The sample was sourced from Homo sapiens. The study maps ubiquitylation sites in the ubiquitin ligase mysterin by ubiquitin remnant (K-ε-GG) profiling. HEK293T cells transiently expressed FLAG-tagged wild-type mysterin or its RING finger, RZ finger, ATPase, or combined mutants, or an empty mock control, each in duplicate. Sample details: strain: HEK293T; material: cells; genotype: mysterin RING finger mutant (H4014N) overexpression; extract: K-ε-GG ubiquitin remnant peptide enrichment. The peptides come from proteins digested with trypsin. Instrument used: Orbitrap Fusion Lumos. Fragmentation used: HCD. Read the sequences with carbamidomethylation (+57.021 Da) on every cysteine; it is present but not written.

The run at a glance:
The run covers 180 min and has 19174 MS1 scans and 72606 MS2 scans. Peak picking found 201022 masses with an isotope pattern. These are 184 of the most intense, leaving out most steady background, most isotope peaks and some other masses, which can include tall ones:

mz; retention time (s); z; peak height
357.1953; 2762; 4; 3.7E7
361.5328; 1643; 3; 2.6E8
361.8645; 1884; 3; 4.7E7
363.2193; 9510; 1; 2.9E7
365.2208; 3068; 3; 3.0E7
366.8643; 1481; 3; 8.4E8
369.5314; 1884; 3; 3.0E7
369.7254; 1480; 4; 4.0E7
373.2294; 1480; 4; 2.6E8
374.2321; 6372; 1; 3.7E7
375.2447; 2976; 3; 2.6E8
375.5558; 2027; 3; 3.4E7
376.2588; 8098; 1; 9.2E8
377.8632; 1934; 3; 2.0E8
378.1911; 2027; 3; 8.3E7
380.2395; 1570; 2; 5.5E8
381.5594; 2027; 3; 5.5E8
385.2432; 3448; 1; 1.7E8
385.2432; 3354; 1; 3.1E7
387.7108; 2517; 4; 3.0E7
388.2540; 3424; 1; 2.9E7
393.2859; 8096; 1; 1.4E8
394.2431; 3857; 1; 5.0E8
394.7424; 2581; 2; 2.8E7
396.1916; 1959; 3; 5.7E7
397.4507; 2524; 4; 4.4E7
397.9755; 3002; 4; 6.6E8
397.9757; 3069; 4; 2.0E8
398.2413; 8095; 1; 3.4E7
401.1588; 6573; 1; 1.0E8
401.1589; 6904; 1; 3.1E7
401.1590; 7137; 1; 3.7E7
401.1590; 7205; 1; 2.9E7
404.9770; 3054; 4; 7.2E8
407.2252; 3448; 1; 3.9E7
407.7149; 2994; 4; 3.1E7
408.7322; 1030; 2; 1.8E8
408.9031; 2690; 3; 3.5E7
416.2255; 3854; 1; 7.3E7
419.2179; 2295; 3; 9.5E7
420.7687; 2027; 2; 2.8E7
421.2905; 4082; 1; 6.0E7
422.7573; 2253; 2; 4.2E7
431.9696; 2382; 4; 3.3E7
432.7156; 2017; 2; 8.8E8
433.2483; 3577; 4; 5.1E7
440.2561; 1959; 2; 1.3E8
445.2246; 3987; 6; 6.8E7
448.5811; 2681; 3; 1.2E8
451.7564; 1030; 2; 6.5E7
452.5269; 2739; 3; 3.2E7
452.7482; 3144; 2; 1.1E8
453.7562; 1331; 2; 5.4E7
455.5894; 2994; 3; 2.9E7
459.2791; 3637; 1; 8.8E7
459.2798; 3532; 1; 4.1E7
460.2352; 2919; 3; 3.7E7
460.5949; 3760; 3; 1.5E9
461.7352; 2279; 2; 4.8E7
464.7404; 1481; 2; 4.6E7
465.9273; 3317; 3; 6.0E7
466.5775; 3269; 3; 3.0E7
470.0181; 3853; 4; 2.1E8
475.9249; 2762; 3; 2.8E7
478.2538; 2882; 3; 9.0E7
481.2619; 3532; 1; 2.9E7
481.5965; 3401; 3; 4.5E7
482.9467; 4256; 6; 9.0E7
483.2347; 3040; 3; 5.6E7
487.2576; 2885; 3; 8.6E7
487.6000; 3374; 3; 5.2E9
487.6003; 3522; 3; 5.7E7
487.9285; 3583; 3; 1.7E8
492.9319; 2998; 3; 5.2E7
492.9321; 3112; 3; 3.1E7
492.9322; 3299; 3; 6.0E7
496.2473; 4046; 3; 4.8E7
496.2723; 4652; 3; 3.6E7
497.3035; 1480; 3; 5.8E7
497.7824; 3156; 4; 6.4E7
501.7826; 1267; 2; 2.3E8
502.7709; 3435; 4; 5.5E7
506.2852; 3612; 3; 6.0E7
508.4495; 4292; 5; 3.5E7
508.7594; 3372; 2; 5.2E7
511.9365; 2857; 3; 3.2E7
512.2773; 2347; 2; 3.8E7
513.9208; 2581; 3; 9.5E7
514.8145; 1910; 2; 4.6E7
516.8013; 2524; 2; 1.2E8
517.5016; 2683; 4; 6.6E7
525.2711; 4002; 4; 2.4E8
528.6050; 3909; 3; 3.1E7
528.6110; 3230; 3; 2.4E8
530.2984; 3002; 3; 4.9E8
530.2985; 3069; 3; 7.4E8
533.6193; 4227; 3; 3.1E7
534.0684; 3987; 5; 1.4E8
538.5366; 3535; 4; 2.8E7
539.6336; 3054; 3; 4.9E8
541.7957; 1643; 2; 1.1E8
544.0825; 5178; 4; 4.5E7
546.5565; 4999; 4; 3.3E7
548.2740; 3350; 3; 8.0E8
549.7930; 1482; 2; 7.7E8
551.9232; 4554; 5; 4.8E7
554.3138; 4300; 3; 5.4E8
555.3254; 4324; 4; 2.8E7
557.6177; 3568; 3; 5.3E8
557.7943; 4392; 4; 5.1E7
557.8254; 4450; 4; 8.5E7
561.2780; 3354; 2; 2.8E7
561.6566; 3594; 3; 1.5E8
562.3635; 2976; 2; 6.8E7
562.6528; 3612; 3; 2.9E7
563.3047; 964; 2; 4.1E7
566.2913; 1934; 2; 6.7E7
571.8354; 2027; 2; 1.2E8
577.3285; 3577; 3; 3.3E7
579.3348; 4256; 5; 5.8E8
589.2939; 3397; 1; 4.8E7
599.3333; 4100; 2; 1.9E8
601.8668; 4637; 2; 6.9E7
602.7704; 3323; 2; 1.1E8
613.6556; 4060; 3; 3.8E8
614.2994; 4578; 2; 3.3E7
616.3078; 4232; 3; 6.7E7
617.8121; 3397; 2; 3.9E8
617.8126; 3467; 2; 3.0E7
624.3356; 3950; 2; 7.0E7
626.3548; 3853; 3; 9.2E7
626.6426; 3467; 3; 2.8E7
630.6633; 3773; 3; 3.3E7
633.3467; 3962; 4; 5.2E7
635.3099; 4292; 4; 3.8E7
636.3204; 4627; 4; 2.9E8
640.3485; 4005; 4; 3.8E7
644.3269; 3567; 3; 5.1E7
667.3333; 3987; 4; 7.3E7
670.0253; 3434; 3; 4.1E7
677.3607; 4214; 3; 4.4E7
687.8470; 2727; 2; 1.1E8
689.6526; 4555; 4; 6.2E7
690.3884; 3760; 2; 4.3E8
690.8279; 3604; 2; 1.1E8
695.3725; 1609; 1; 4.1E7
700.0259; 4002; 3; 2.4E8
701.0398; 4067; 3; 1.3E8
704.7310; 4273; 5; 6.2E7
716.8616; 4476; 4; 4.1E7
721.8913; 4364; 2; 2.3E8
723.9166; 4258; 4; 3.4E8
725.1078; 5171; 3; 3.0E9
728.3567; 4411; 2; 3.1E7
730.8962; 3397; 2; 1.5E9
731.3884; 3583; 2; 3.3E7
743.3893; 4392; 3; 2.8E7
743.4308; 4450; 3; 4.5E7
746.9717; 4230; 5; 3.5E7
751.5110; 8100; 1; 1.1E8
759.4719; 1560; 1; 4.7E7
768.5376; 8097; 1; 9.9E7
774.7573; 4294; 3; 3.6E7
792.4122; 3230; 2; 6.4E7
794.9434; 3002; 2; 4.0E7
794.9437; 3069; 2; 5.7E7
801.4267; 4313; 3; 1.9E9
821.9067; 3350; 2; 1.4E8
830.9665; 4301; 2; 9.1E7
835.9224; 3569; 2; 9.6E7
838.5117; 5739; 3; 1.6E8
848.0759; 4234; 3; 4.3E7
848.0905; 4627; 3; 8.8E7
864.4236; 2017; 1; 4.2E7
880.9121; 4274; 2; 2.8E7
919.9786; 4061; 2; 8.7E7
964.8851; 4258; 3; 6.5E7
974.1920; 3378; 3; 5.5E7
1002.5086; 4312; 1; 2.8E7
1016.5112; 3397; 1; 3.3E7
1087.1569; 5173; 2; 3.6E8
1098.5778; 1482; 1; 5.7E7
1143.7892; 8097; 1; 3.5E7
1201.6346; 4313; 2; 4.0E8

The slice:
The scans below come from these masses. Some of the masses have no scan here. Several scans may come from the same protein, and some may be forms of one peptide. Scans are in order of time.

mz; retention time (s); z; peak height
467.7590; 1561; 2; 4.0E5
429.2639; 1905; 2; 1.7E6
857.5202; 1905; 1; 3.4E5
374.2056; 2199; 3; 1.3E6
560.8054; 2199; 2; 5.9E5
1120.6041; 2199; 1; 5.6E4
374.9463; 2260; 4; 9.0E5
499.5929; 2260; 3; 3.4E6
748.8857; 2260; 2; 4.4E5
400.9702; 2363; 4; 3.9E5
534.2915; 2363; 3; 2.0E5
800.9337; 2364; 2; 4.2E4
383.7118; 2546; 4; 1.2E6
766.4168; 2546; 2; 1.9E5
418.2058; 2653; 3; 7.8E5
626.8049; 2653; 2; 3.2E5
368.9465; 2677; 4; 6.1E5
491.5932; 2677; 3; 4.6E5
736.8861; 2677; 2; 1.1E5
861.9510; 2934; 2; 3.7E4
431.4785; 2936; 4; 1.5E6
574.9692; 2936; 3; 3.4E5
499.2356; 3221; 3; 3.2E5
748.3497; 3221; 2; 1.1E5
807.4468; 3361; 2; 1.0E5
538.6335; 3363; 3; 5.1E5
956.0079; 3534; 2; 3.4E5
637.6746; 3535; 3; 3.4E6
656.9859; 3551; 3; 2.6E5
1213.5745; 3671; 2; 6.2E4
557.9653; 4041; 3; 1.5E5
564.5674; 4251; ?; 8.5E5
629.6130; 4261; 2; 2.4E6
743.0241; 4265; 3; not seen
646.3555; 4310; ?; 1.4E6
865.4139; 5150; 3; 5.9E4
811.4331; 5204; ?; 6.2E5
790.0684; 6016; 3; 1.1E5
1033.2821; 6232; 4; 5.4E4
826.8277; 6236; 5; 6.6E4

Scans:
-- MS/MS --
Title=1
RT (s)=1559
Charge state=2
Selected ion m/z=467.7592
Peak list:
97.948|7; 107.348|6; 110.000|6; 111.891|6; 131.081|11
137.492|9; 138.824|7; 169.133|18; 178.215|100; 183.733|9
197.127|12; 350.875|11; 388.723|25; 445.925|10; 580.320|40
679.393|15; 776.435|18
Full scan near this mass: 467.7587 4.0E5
Annotation:
580.32: y(3)
388.72: y(5)++
776.44: y(5)
679.39: y(4)
131.08: a(2)
Possible peptides:
* SAPVYK[GG]R: 0.99
Protein: Exosome complex exonuclease RRP44 (DIS3, Q9Y2L1)

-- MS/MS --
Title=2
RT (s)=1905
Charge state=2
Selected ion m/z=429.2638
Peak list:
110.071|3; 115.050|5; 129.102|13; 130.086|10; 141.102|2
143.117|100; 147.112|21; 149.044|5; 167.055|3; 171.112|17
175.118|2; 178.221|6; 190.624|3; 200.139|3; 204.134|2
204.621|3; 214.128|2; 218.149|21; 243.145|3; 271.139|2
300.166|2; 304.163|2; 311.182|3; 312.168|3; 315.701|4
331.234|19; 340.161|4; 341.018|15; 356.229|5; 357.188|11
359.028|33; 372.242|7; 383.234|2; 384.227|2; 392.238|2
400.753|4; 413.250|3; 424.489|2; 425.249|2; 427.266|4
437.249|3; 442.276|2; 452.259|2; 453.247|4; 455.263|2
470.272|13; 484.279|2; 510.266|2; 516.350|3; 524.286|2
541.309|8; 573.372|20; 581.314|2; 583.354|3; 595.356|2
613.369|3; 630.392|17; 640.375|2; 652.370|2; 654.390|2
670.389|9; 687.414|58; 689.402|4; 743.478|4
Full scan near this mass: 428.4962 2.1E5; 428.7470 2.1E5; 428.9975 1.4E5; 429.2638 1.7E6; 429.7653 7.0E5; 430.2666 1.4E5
Annotation:
143.12: a(2)
687.41: y(5)
147.11: y(1)
218.15: y(2)
573.37: y(4)
331.23: y(3)
171.11: b(2)
470.27: internal-LNK[GG]
129.10: y(1)-H2O
357.19: internal-NK[GG]
130.09: y(1)-NH3
670.39: y(5)-NH3
541.31: internal-NK[GG]LA
356.23: internal-K[GG]L
427.27: internal-K[GG]LA
400.75: y(6)++
200.14: y(2)-H2O
583.35: internal-LNK[GG]L
640.38: b(5)
510.27: b(4)-NH3
392.24: y(6)-NH3++
Possible peptides:
* GLNK[GG]LAK: 0.95
Protein: Exosome complex exonuclease RRP44 (DIS3, Q9Y2L1)

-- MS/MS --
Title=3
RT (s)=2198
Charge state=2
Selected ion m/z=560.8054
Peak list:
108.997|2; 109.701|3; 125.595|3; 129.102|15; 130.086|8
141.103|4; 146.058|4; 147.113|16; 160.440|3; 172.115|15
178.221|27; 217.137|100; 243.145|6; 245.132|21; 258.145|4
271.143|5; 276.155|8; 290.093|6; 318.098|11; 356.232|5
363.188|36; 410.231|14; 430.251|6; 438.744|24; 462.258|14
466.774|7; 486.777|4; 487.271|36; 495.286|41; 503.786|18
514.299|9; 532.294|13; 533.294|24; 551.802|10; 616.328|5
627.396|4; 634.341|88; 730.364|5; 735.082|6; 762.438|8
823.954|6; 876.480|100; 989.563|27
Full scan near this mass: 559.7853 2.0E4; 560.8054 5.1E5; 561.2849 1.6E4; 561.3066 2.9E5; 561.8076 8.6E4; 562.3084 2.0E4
Annotation:
876.48: y(7)
217.14: a(2)
634.34: y(6)
495.29: y(8)++
487.27: b(3)
363.19: y(3)
989.56: y(8)
438.74: y(7)++
533.29: y(5)
245.13: b(2)
147.11: y(1)
129.10: y(1)-H2O
462.26: y(4)
551.80: parent-H2O++
514.30: internal-K[GG]TAV
130.09: y(1)-NH3
276.16: y(2)
356.23: internal-LK[GG]
616.33: y(6)-H2O
258.15: y(2)-H2O
486.78: y(8)-NH3++
Possible peptides:
* MLK[GG]TAVSEK: 0.99
Protein: Exosome complex exonuclease RRP44 (DIS3, Q9Y2L1)

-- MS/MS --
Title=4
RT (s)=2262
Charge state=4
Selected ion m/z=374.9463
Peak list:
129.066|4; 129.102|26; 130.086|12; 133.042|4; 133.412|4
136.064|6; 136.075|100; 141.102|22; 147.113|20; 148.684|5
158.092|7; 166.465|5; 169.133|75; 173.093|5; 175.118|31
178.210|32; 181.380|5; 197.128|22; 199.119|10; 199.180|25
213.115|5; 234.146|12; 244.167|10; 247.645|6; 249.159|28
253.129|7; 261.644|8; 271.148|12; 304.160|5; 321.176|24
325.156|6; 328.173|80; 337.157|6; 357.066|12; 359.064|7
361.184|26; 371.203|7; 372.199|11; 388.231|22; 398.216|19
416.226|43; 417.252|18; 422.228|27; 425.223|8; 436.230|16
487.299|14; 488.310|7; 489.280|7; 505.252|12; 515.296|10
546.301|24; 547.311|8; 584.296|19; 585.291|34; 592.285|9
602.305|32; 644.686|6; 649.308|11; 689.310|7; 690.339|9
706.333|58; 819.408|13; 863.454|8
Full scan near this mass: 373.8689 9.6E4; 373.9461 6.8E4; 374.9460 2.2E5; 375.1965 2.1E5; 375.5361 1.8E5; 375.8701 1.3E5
Annotation:
136.08: imm(Y)
706.33: y(4)
416.23: b(4)
175.12: y(1)
361.18: y(7)+++
546.30: y(3)
388.23: a(4)
398.22: b(4)-H2O
417.25: y(2)
487.30: a(5)
819.41: y(5)
515.30: b(5)
689.31: y(4)-NH3
158.09: b(3)++
133.04: imm(C(cam))
Possible peptides:
* RGTTVYLCEK[GG]R: 0.99
Protein: Exosome complex exonuclease RRP44 (DIS3, Q9Y2L1)
Probable second peptide in the scan: NRGPPPSWGR [z=3] - b(2) 271.15, b(3) 328.17, b(4) 425.22, y(4) 505.25, y(5) 602.31

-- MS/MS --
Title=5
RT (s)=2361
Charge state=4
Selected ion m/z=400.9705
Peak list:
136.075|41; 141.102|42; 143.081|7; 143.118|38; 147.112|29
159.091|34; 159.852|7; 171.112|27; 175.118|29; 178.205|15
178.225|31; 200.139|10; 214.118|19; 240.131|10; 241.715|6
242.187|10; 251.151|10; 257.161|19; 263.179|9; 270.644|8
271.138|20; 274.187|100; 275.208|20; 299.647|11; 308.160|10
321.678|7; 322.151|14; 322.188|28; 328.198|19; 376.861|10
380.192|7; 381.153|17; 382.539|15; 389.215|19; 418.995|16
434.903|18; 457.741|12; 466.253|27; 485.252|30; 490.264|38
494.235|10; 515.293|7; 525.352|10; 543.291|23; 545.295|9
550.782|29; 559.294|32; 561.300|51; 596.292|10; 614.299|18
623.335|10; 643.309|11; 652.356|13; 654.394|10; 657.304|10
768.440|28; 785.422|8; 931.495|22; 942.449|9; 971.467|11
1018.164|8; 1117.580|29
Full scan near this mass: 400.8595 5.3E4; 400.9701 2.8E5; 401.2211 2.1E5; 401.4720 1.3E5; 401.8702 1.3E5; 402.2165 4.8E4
Annotation:
136.08: imm(Y)
143.12: a(2)
159.09: imm(W)
559.29: y(8)++
1117.58: y(8)
147.11: y(1)
550.78: y(8)-NH3++
768.44: y(6)
171.11: b(2)
466.25: y(7)++
931.50: y(7)
275.21: y(2)
381.15: internal-NEH
652.36: b(5)-H2O
457.74: y(7)-NH3++
654.39: y(5)
494.24: internal-NEHL
525.35: y(4)
263.18: y(4)++
380.19: internal-EHL
Possible peptides:
* VAAK[GG]WYNEHLKK: 0.99
Protein: Exosome complex exonuclease RRP44 (DIS3, Q9Y2L1)

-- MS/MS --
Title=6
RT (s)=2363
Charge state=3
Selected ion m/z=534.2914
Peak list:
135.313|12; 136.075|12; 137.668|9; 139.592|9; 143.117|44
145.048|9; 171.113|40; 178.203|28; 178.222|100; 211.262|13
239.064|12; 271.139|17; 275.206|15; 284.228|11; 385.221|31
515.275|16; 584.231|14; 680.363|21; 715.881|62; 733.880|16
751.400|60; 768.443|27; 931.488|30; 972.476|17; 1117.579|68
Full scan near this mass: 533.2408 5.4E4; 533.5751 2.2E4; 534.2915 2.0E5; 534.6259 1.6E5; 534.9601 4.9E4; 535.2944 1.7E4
Same neutral mass as scan 5, in a different charge state and at about the same time. Recurring here: scan 5's b(2), y(2), y(6) and y(8).
Annotation:
1117.58: y(8)
715.88: y(10)++
751.40: y(11)++
143.12: a(2)
171.11: b(2)
385.22: internal-AAK[GG]
768.44: y(6)
680.36: y(9)++
275.21: y(2)
136.08: imm(Y)
Possible peptides:
* VAAK[GG]WYNEHLKK: 0.99
Protein: Exosome complex exonuclease RRP44 (DIS3, Q9Y2L1)

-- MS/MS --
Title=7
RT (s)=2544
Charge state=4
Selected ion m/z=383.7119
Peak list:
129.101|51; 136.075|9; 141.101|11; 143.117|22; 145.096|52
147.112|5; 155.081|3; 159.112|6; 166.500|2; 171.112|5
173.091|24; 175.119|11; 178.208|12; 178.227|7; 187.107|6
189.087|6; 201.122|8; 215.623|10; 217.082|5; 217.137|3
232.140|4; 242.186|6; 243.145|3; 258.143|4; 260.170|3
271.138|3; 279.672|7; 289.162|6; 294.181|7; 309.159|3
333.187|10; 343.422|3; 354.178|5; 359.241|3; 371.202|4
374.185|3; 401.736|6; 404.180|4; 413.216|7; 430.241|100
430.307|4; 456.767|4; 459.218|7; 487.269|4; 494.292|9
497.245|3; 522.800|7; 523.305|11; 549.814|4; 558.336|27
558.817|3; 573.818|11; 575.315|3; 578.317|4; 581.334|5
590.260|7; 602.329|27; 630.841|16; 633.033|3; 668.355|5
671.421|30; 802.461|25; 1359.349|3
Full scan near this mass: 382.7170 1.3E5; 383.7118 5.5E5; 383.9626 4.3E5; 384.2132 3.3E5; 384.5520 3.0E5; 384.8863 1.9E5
Annotation:
430.24: y(4)
145.10: a(2)
671.42: y(6)
558.34: y(5)
802.46: y(7)
173.09: b(2)
143.12: internal-AV-CO
630.84: y(10)++
175.12: y(1)
333.19: y(3)
215.62: y(4)++
413.22: y(4)-NH3
522.80: y(8)++
279.67: y(5)++
590.26: internal-SEK[GG]M
459.22: internal-SEK[GG]
242.19: internal-LK
401.74: y(7)++
187.11: internal-VS
159.11: internal-VS-CO
189.09: internal-SE-CO
171.11: internal-AV
217.08: internal-SE
487.27: internal-K[GG]ML
258.14: internal-AVS
578.32: y(9)-H2O++
232.14: y(2)
374.19: internal-K[GG]M
155.08: b(2)-H2O
Possible peptides:
* TAVSEK[GG]MLKPTGR: 0.99
Protein: Exosome complex exonuclease RRP44 (DIS3, Q9Y2L1)

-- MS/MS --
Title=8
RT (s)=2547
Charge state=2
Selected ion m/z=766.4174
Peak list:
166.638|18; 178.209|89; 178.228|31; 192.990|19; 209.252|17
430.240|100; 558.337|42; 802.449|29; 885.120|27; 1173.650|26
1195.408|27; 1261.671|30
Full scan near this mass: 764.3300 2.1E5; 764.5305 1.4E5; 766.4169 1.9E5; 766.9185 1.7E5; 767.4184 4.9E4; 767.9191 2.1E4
The same neutral mass as scan 7, in a different charge state and at about the same time. The peaks in common include scan 7's y(4), y(5) and y(7).
Annotation:
430.24: y(4)
558.34: y(5)
802.45: y(7)
1173.65: y(9)
Possible peptides:
* TAVSEK[GG]MLKPTGR: 0.90
Protein: Exosome complex exonuclease RRP44 (DIS3, Q9Y2L1)

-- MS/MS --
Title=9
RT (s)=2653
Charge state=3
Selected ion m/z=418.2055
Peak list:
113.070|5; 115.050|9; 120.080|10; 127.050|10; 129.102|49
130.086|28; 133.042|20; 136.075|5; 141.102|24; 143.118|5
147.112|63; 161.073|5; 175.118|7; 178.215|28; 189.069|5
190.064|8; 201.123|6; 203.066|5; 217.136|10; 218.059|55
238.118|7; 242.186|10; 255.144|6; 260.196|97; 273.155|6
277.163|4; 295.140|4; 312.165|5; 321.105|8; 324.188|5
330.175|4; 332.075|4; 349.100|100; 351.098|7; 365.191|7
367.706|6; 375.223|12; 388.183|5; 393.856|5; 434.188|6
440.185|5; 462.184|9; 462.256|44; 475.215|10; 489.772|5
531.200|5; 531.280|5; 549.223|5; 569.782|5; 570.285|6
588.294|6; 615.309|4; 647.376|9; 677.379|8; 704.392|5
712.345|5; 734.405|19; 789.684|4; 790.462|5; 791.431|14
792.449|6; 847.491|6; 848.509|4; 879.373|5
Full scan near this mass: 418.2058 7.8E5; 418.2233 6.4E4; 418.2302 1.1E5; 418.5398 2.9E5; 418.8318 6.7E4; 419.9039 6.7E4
Annotation:
349.10: b(3)
260.20: y(2)
147.11: y(1)
218.06: b(2)
129.10: y(1)-H2O
462.26: y(4)
130.09: y(1)-NH3
133.04: a(1)
791.43: y(6)
375.22: y(3)
242.19: y(2)-H2O
462.18: b(4)
321.11: a(3)
190.06: a(2)
434.19: a(4)
201.12: internal-LS
161.07: internal-GM-CO
531.20: b(5)-H2O
704.39: y(5)
312.17: internal-SK[GG]-H2O
189.07: internal-GM
203.07: internal-SD
330.18: internal-SK[GG]
Possible peptides:
* CGMLSK[GG]SDIK: 0.99
Protein: Exosome complex exonuclease RRP44 (DIS3, Q9Y2L1)

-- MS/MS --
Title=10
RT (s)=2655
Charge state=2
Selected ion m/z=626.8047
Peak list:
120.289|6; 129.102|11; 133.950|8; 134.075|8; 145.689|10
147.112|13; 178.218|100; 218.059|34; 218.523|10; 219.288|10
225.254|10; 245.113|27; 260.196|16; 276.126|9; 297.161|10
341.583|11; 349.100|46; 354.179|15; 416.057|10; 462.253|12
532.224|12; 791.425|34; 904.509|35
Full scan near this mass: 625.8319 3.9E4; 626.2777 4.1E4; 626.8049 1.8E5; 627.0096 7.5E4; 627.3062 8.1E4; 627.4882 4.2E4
Same neutral mass as scan 9, in a different charge state and at about the same time. The peaks in common include scan 9's b(2), b(3), y(1), y(2), y(4) and y(6).
Annotation:
349.10: b(3)
904.51: y(7)
791.43: y(6)
218.06: b(2)
260.20: y(2)
147.11: y(1)
462.25: y(4)
129.10: y(1)-H2O
Possible peptides:
* CGMLSK[GG]SDIK: 0.99
Protein: Exosome complex exonuclease RRP44 (DIS3, Q9Y2L1)

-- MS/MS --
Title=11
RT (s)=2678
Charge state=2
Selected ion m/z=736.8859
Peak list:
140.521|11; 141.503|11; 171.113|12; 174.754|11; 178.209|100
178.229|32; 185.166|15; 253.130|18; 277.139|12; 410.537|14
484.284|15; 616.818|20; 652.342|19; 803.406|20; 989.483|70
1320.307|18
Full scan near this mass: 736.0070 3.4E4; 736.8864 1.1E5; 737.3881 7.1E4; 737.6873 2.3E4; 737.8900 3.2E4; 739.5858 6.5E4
Against scan 5, the neutral mass is about 128.10 Da lighter. The peaks in common include that scan's b(2). Shifted by that mass: scan 5's y(7) to 803.41 (y(6) here), y(8) to 989.48 (y(7) here).
Annotation:
989.48: y(7)
803.41: y(6)
484.28: b(4)
171.11: b(2)
Possible peptides:
* VAAK[GG]WYNEHLK: 0.90
Protein: Exosome complex exonuclease RRP44 (DIS3, Q9Y2L1)

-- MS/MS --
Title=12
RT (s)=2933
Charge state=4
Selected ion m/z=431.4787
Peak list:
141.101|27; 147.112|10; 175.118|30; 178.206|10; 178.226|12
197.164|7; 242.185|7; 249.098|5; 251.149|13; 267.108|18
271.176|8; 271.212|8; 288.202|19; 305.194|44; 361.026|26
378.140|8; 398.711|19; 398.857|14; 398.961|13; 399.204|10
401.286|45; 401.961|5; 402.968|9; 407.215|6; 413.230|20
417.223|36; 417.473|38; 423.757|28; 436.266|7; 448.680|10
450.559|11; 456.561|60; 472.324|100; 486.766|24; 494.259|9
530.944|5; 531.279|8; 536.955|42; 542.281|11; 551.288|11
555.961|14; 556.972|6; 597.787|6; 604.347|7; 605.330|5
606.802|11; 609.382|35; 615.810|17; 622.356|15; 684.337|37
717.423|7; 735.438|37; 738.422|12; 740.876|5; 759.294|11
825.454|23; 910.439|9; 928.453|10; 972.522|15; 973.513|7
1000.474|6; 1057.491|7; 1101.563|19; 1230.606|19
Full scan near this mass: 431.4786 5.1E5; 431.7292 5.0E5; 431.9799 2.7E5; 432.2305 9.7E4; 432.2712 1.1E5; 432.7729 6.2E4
Annotation:
472.32: y(4)
456.56: y(11)+++
401.29: y(3)
305.19: y(5)++
684.34: y(11)++
609.38: y(5)
175.12: y(1)
486.77: y(8)++
825.45: y(7)
413.23: y(7)++
1230.61: y(10)
1101.56: y(9)
288.20: y(2)
267.11: internal-HE
615.81: y(10)++
972.52: y(8)
251.15: internal-IH
738.42: y(6)
606.80: y(10)-H2O++
551.29: y(9)++
542.28: y(9)-H2O++
494.26: y(12)+++
271.18: y(2)-NH3
249.10: internal-HE-H2O
740.88: y(12)++
Possible peptides:
* K[GG]IHEEFSEHALLR: 0.99
Protein: Exosome complex exonuclease RRP44 (DIS3, Q9Y2L1)

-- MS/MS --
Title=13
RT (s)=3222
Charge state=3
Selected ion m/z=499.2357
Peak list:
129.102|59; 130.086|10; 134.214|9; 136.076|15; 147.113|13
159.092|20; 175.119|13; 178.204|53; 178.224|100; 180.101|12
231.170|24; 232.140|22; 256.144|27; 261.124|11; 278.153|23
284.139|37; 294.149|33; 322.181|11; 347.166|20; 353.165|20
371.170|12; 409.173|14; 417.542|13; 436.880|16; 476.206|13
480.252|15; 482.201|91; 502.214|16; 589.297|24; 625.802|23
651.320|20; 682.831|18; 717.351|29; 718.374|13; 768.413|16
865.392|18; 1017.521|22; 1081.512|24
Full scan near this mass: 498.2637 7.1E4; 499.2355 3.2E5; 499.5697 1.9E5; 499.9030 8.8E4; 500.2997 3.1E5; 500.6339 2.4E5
Annotation:
129.10: y(1)-H2O
294.15: y(2)
1081.51: y(8)
625.80: y(9)-NH3++
1017.52: y(8)-CH4SO
651.32: y(4)
159.09: imm(W)
353.17: internal-PWS-H2O
682.83: y(10)++
502.21: b(4)
409.17: y(3)
147.11: y(1)
371.17: internal-PWS
130.09: y(1)-NH3
Possible peptides:
* MPWSITEK[GG]DM[Oxidation]K: 0.99
Protein: Exosome complex exonuclease RRP44 (DIS3, Q9Y2L1)

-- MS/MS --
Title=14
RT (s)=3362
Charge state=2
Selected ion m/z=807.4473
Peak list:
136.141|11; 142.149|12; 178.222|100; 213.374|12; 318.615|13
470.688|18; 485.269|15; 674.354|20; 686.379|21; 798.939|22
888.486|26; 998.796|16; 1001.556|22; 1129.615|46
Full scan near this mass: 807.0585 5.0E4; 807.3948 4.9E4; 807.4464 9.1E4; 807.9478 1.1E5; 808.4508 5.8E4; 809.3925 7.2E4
Annotation:
1129.62: y(11)
1001.56: y(9)
686.38: y(12)++
485.27: b(3)
Possible peptides:
* IEK[GG]GALTLSSPEVR: 0.90
Protein: Exosome complex exonuclease RRP44 (DIS3, Q9Y2L1)

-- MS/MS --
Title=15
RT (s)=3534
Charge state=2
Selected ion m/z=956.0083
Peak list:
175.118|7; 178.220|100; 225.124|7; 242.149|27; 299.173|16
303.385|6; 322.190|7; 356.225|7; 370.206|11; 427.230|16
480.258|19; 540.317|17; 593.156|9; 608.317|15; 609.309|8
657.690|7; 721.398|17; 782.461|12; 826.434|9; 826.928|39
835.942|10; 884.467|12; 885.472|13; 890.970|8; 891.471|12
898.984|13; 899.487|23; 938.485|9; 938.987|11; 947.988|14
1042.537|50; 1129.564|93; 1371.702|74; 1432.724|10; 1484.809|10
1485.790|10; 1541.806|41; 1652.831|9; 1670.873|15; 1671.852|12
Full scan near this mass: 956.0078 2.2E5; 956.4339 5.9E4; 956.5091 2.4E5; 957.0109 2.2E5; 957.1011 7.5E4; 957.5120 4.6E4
Annotation:
1129.56: y(10)
1371.70: y(11)
1042.54: y(9)
1541.81: y(13)
826.93: y(14)-NH3++
242.15: b(2)
480.26: y(4)
540.32: b(5)
721.40: y(6)
299.17: internal-QGI
427.23: b(4)
608.32: y(5)
885.47: y(7) 13C
884.47: y(7)
891.47: y(15)-NH3++ 13C
782.46: b(6)
370.21: b(3)
1484.81: y(12)
1652.83: y(14)-NH3
826.43: y(14)-H2O++
890.97: y(15)-NH3++
175.12: y(1)
322.19: y(2)
225.12: b(2)-NH3
Possible peptides:
* LQQGIK[GG]SGTYLQGTFR: 0.99
Protein: Exosome complex exonuclease RRP44 (DIS3, Q9Y2L1)

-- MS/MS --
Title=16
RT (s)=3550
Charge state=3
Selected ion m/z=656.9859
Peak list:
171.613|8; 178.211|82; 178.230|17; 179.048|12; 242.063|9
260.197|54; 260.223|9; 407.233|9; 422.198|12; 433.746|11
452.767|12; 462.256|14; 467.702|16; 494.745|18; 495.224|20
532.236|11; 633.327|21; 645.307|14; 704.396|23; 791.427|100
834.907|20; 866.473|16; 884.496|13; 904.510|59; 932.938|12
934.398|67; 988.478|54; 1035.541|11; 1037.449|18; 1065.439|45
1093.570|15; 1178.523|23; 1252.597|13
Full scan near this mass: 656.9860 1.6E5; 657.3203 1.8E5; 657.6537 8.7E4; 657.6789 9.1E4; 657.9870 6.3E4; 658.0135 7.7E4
Against scan 10, this peptide measures about 716.34 Da heavier. Shared peaks include that scan's y(2), y(4), y(6) and y(7). Shifted by that mass: scan 10's b(2) to 934.40 (b(7) here), b(3) to 1065.44 (b(8) here).
Annotation:
791.43: y(6)
934.40: b(7)
904.51: y(7)
260.20: y(2)
1065.44: b(8)
1178.52: b(9)
704.40: y(5)
834.91: y(13)++
1037.45: a(8)
467.70: b(7)++
462.26: y(4)
1252.60: y(10)
532.24: internal-SK[GG]SD
1035.54: y(8)
Possible peptides:
* NWRPYCGMLSK[GG]SDIK: 0.99
Protein: Exosome complex exonuclease RRP44 (DIS3, Q9Y2L1)

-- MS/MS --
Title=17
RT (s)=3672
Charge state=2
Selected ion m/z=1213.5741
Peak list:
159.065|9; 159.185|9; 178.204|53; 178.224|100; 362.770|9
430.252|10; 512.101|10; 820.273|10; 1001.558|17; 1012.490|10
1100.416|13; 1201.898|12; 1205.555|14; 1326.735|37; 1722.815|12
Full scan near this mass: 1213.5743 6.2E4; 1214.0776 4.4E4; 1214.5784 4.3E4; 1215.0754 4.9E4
Annotation:
1326.74: y(10)
1001.56: y(7)
1100.42: b(9)
Possible peptides:
* FHMDSETHDPIDLQTK[GG]ELR: 0.60
* another sequence or form: 0.40
Protein: Exosome complex exonuclease RRP44 (DIS3, Q9Y2L1), if the peptide is right

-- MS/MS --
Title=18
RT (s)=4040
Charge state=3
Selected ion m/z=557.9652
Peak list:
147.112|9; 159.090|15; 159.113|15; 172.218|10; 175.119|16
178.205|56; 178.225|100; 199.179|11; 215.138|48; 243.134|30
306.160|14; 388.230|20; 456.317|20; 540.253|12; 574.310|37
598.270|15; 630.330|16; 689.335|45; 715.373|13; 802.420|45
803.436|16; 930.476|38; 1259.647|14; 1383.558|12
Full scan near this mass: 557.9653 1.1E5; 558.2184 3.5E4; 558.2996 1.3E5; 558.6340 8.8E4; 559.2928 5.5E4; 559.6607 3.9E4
Annotation:
215.14: a(2)
802.42: y(6)
689.34: y(5)
930.48: y(7)
574.31: y(4)
243.13: b(2)
388.23: y(3)
175.12: y(1)
630.33: y(9)++
159.09: imm(W)
1259.65: y(9)
715.37: y(11)++
Possible peptides:
* LEGLSK[GG]QLDWNVR: 0.99
Protein: Ceramide synthase 5 (CERS5, Q8N5B7)

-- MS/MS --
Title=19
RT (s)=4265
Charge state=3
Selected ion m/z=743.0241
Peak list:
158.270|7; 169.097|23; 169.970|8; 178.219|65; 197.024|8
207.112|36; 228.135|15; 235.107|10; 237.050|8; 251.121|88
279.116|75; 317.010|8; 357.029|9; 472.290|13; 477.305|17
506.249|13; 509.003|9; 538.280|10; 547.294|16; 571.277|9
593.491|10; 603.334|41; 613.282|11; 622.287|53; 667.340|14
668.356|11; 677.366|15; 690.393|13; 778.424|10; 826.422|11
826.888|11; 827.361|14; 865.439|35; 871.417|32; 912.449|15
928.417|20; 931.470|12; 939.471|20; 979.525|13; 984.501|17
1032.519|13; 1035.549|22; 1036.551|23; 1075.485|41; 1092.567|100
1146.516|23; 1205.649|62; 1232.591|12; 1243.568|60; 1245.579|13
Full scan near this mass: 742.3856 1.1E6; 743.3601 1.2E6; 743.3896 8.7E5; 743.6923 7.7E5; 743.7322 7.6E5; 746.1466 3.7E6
Annotation:
1243.57: y(10)
622.29: y(10)++
1075.49: y(8)
871.42: b(7)
1146.52: y(9)
928.42: y(7)
984.50: b(8)
827.36: y(6)
613.28: y(10)-H2O++
Possible peptides:
* EK[GG]AIEEGIPAFTCEEYVK: 0.90
Protein: Exosome complex exonuclease RRP44 (DIS3, Q9Y2L1)

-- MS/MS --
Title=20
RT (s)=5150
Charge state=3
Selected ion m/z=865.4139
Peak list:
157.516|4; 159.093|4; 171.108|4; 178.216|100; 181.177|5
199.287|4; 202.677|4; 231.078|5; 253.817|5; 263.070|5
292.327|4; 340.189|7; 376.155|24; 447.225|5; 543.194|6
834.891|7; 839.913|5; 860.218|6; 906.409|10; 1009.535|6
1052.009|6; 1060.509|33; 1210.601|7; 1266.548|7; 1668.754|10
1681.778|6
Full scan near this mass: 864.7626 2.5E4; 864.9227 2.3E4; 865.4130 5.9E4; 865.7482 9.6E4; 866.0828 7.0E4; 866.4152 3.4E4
Annotation:
1060.51: y(17)++
376.16: b(3)
906.41: y(6)
340.19: internal-PEL
1266.55: y(9)
1052.01: y(17)-NH3++
Possible peptides:
* IDM[Oxidation]VPELLSSNLCSLK[GG]CDVDR: 0.60
* another sequence or form: 0.40
Protein: Exosome complex exonuclease RRP44 (DIS3, Q9Y2L1), if the peptide is right

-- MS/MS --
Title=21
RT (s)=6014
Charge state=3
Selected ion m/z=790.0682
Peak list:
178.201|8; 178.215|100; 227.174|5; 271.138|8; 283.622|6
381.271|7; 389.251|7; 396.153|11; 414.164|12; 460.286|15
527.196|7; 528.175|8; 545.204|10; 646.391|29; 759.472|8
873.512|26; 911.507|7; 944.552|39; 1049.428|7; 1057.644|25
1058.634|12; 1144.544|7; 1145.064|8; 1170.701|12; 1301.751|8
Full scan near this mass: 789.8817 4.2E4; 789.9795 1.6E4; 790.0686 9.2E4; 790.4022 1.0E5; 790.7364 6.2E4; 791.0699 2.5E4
Annotation:
944.55: y(8)
646.39: y(5)
873.51: y(7)
1057.64: y(9)
460.29: y(3)
1170.70: y(10)
414.16: b(4)-H2O
545.20: b(5)-H2O
1301.75: y(11)
759.47: y(6)
1049.43: b(9)-H2O
389.25: y(2)
227.17: internal-LL
Possible peptides:
* ETNSMVEEFMLLANISVAK[GG]K: 0.90
Protein: Exosome complex exonuclease RRP44 (DIS3, Q9Y2L1)

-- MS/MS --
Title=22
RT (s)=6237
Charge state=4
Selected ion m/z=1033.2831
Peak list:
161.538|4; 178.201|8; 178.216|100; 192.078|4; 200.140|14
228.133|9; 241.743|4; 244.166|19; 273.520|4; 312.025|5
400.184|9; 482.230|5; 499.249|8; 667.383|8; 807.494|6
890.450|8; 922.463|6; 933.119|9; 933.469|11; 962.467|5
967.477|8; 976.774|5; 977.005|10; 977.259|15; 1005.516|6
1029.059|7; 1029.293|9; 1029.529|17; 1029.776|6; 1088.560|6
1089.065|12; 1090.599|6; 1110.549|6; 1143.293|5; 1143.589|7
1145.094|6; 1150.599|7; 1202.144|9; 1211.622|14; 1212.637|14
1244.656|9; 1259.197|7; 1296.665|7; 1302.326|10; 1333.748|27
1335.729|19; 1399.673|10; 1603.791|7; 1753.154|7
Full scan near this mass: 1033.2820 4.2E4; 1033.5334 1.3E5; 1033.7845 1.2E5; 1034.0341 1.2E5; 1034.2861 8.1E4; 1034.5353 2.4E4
Annotation:
1333.75: y(12)
244.17: y(2)
200.14: a(2)
1089.07: y(19)++ 13C
400.18: b(4)
933.12: b(24)+++
228.13: b(2)
499.25: b(5)
667.38: y(12)++
890.45: b(23)+++
1088.56: y(19)++
1145.09: y(20)++
482.23: b(5)-NH3
Possible peptides:
* NLGDVGEK[GG]ETETEVLLLEHDVPHQPFSQAVLSFLPK: 0.60
* another sequence or form: 0.40
Protein: Exosome complex exonuclease RRP44 (DIS3, Q9Y2L1), if the peptide is right

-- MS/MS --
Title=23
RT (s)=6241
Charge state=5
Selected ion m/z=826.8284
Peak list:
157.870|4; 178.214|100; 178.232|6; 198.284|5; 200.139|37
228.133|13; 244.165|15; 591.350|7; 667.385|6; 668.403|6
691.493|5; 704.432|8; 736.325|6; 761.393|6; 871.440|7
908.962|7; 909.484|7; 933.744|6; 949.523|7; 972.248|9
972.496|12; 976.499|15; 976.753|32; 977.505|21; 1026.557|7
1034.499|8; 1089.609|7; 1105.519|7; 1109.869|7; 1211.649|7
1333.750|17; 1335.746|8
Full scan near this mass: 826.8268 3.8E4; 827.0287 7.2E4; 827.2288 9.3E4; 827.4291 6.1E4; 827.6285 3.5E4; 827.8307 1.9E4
Annotation:
200.14: a(2)
1333.75: y(12)
244.17: y(2)
228.13: b(2)
704.43: y(6)
1109.87: b(29)+++
591.35: y(5)
667.39: y(12)++
Possible peptides:
* NLGDVGEK[GG]ETETEVLLLEHDVPHQPFSQAVLSFLPK: 0.60
* another sequence or form: 0.40
Protein: Exosome complex exonuclease RRP44 (DIS3, Q9Y2L1), if the peptide is right

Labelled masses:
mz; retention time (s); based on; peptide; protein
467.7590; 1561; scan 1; SAPVYK[GG]R; DIS3
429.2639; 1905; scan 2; GLNK[GG]LAK; DIS3
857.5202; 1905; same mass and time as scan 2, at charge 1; GLNK[GG]LAK; DIS3
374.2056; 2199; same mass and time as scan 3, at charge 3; MLK[GG]TAVSEK; DIS3
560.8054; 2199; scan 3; MLK[GG]TAVSEK; DIS3
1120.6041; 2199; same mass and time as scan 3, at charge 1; MLK[GG]TAVSEK; DIS3
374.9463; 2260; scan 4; RGTTVYLCEK[GG]R; DIS3
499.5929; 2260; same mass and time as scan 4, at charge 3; RGTTVYLCEK[GG]R; DIS3
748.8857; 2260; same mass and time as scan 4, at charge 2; RGTTVYLCEK[GG]R; DIS3
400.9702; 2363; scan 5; VAAK[GG]WYNEHLKK; DIS3
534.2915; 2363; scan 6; VAAK[GG]WYNEHLKK; DIS3
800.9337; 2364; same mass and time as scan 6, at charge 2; VAAK[GG]WYNEHLKK; DIS3
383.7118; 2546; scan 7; TAVSEK[GG]MLKPTGR; DIS3
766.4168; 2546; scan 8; TAVSEK[GG]MLKPTGR; DIS3
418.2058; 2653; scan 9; CGMLSK[GG]SDIK; DIS3
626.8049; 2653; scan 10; CGMLSK[GG]SDIK; DIS3
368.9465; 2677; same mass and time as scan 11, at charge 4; VAAK[GG]WYNEHLK; DIS3
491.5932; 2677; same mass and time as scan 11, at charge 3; VAAK[GG]WYNEHLK; DIS3
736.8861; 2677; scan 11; VAAK[GG]WYNEHLK; DIS3
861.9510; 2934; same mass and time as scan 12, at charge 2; K[GG]IHEEFSEHALLR; DIS3
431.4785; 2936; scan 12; K[GG]IHEEFSEHALLR; DIS3
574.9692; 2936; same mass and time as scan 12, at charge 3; K[GG]IHEEFSEHALLR; DIS3
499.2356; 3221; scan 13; MPWSITEK[GG]DM[Oxidation]K; DIS3
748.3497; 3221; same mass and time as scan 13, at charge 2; MPWSITEK[GG]DM[Oxidation]K; DIS3
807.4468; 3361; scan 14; IEK[GG]GALTLSSPEVR; DIS3
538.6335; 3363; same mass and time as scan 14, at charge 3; IEK[GG]GALTLSSPEVR; DIS3
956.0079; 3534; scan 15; LQQGIK[GG]SGTYLQGTFR; DIS3
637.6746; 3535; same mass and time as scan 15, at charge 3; LQQGIK[GG]SGTYLQGTFR; DIS3
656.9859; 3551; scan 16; NWRPYCGMLSK[GG]SDIK; DIS3
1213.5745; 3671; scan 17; FHMDSETHDPIDLQTK[GG]ELR (uncertain); DIS3, if the peptide is right
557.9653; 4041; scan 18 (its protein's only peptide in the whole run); LEGLSK[GG]QLDWNVR; CERS5 (rests on one peptide)
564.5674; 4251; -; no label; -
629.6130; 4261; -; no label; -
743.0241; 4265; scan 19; EK[GG]AIEEGIPAFTCEEYVK; DIS3
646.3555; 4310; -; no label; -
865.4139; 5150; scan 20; IDM[Oxidation]VPELLSSNLCSLK[GG]CDVDR (uncertain); DIS3, if the peptide is right
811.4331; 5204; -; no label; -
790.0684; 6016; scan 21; ETNSMVEEFMLLANISVAK[GG]K; DIS3
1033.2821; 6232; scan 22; NLGDVGEK[GG]ETETEVLLLEHDVPHQPFSQAVLSFLPK (uncertain); DIS3, if the peptide is right
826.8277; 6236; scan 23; NLGDVGEK[GG]ETETEVLLLEHDVPHQPFSQAVLSFLPK (uncertain); DIS3, if the peptide is right

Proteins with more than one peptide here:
- Scans 1, 2, 3, 4, 5, 6, 7, 8, 9, 10, 11, 12, 13, 14, 15, 16, 19 and 21: 15 peptides of Exosome complex exonuclease RRP44 (DIS3, Q9Y2L1). These scans cover residues 102-108, 151-162, 182-199, 237-252, 329-344, 352-366, 455-465, 526-536, 612-618, 625-638 and 658-689 of its 958 residues. Scans 17, 20, 22 and 23 may belong here too.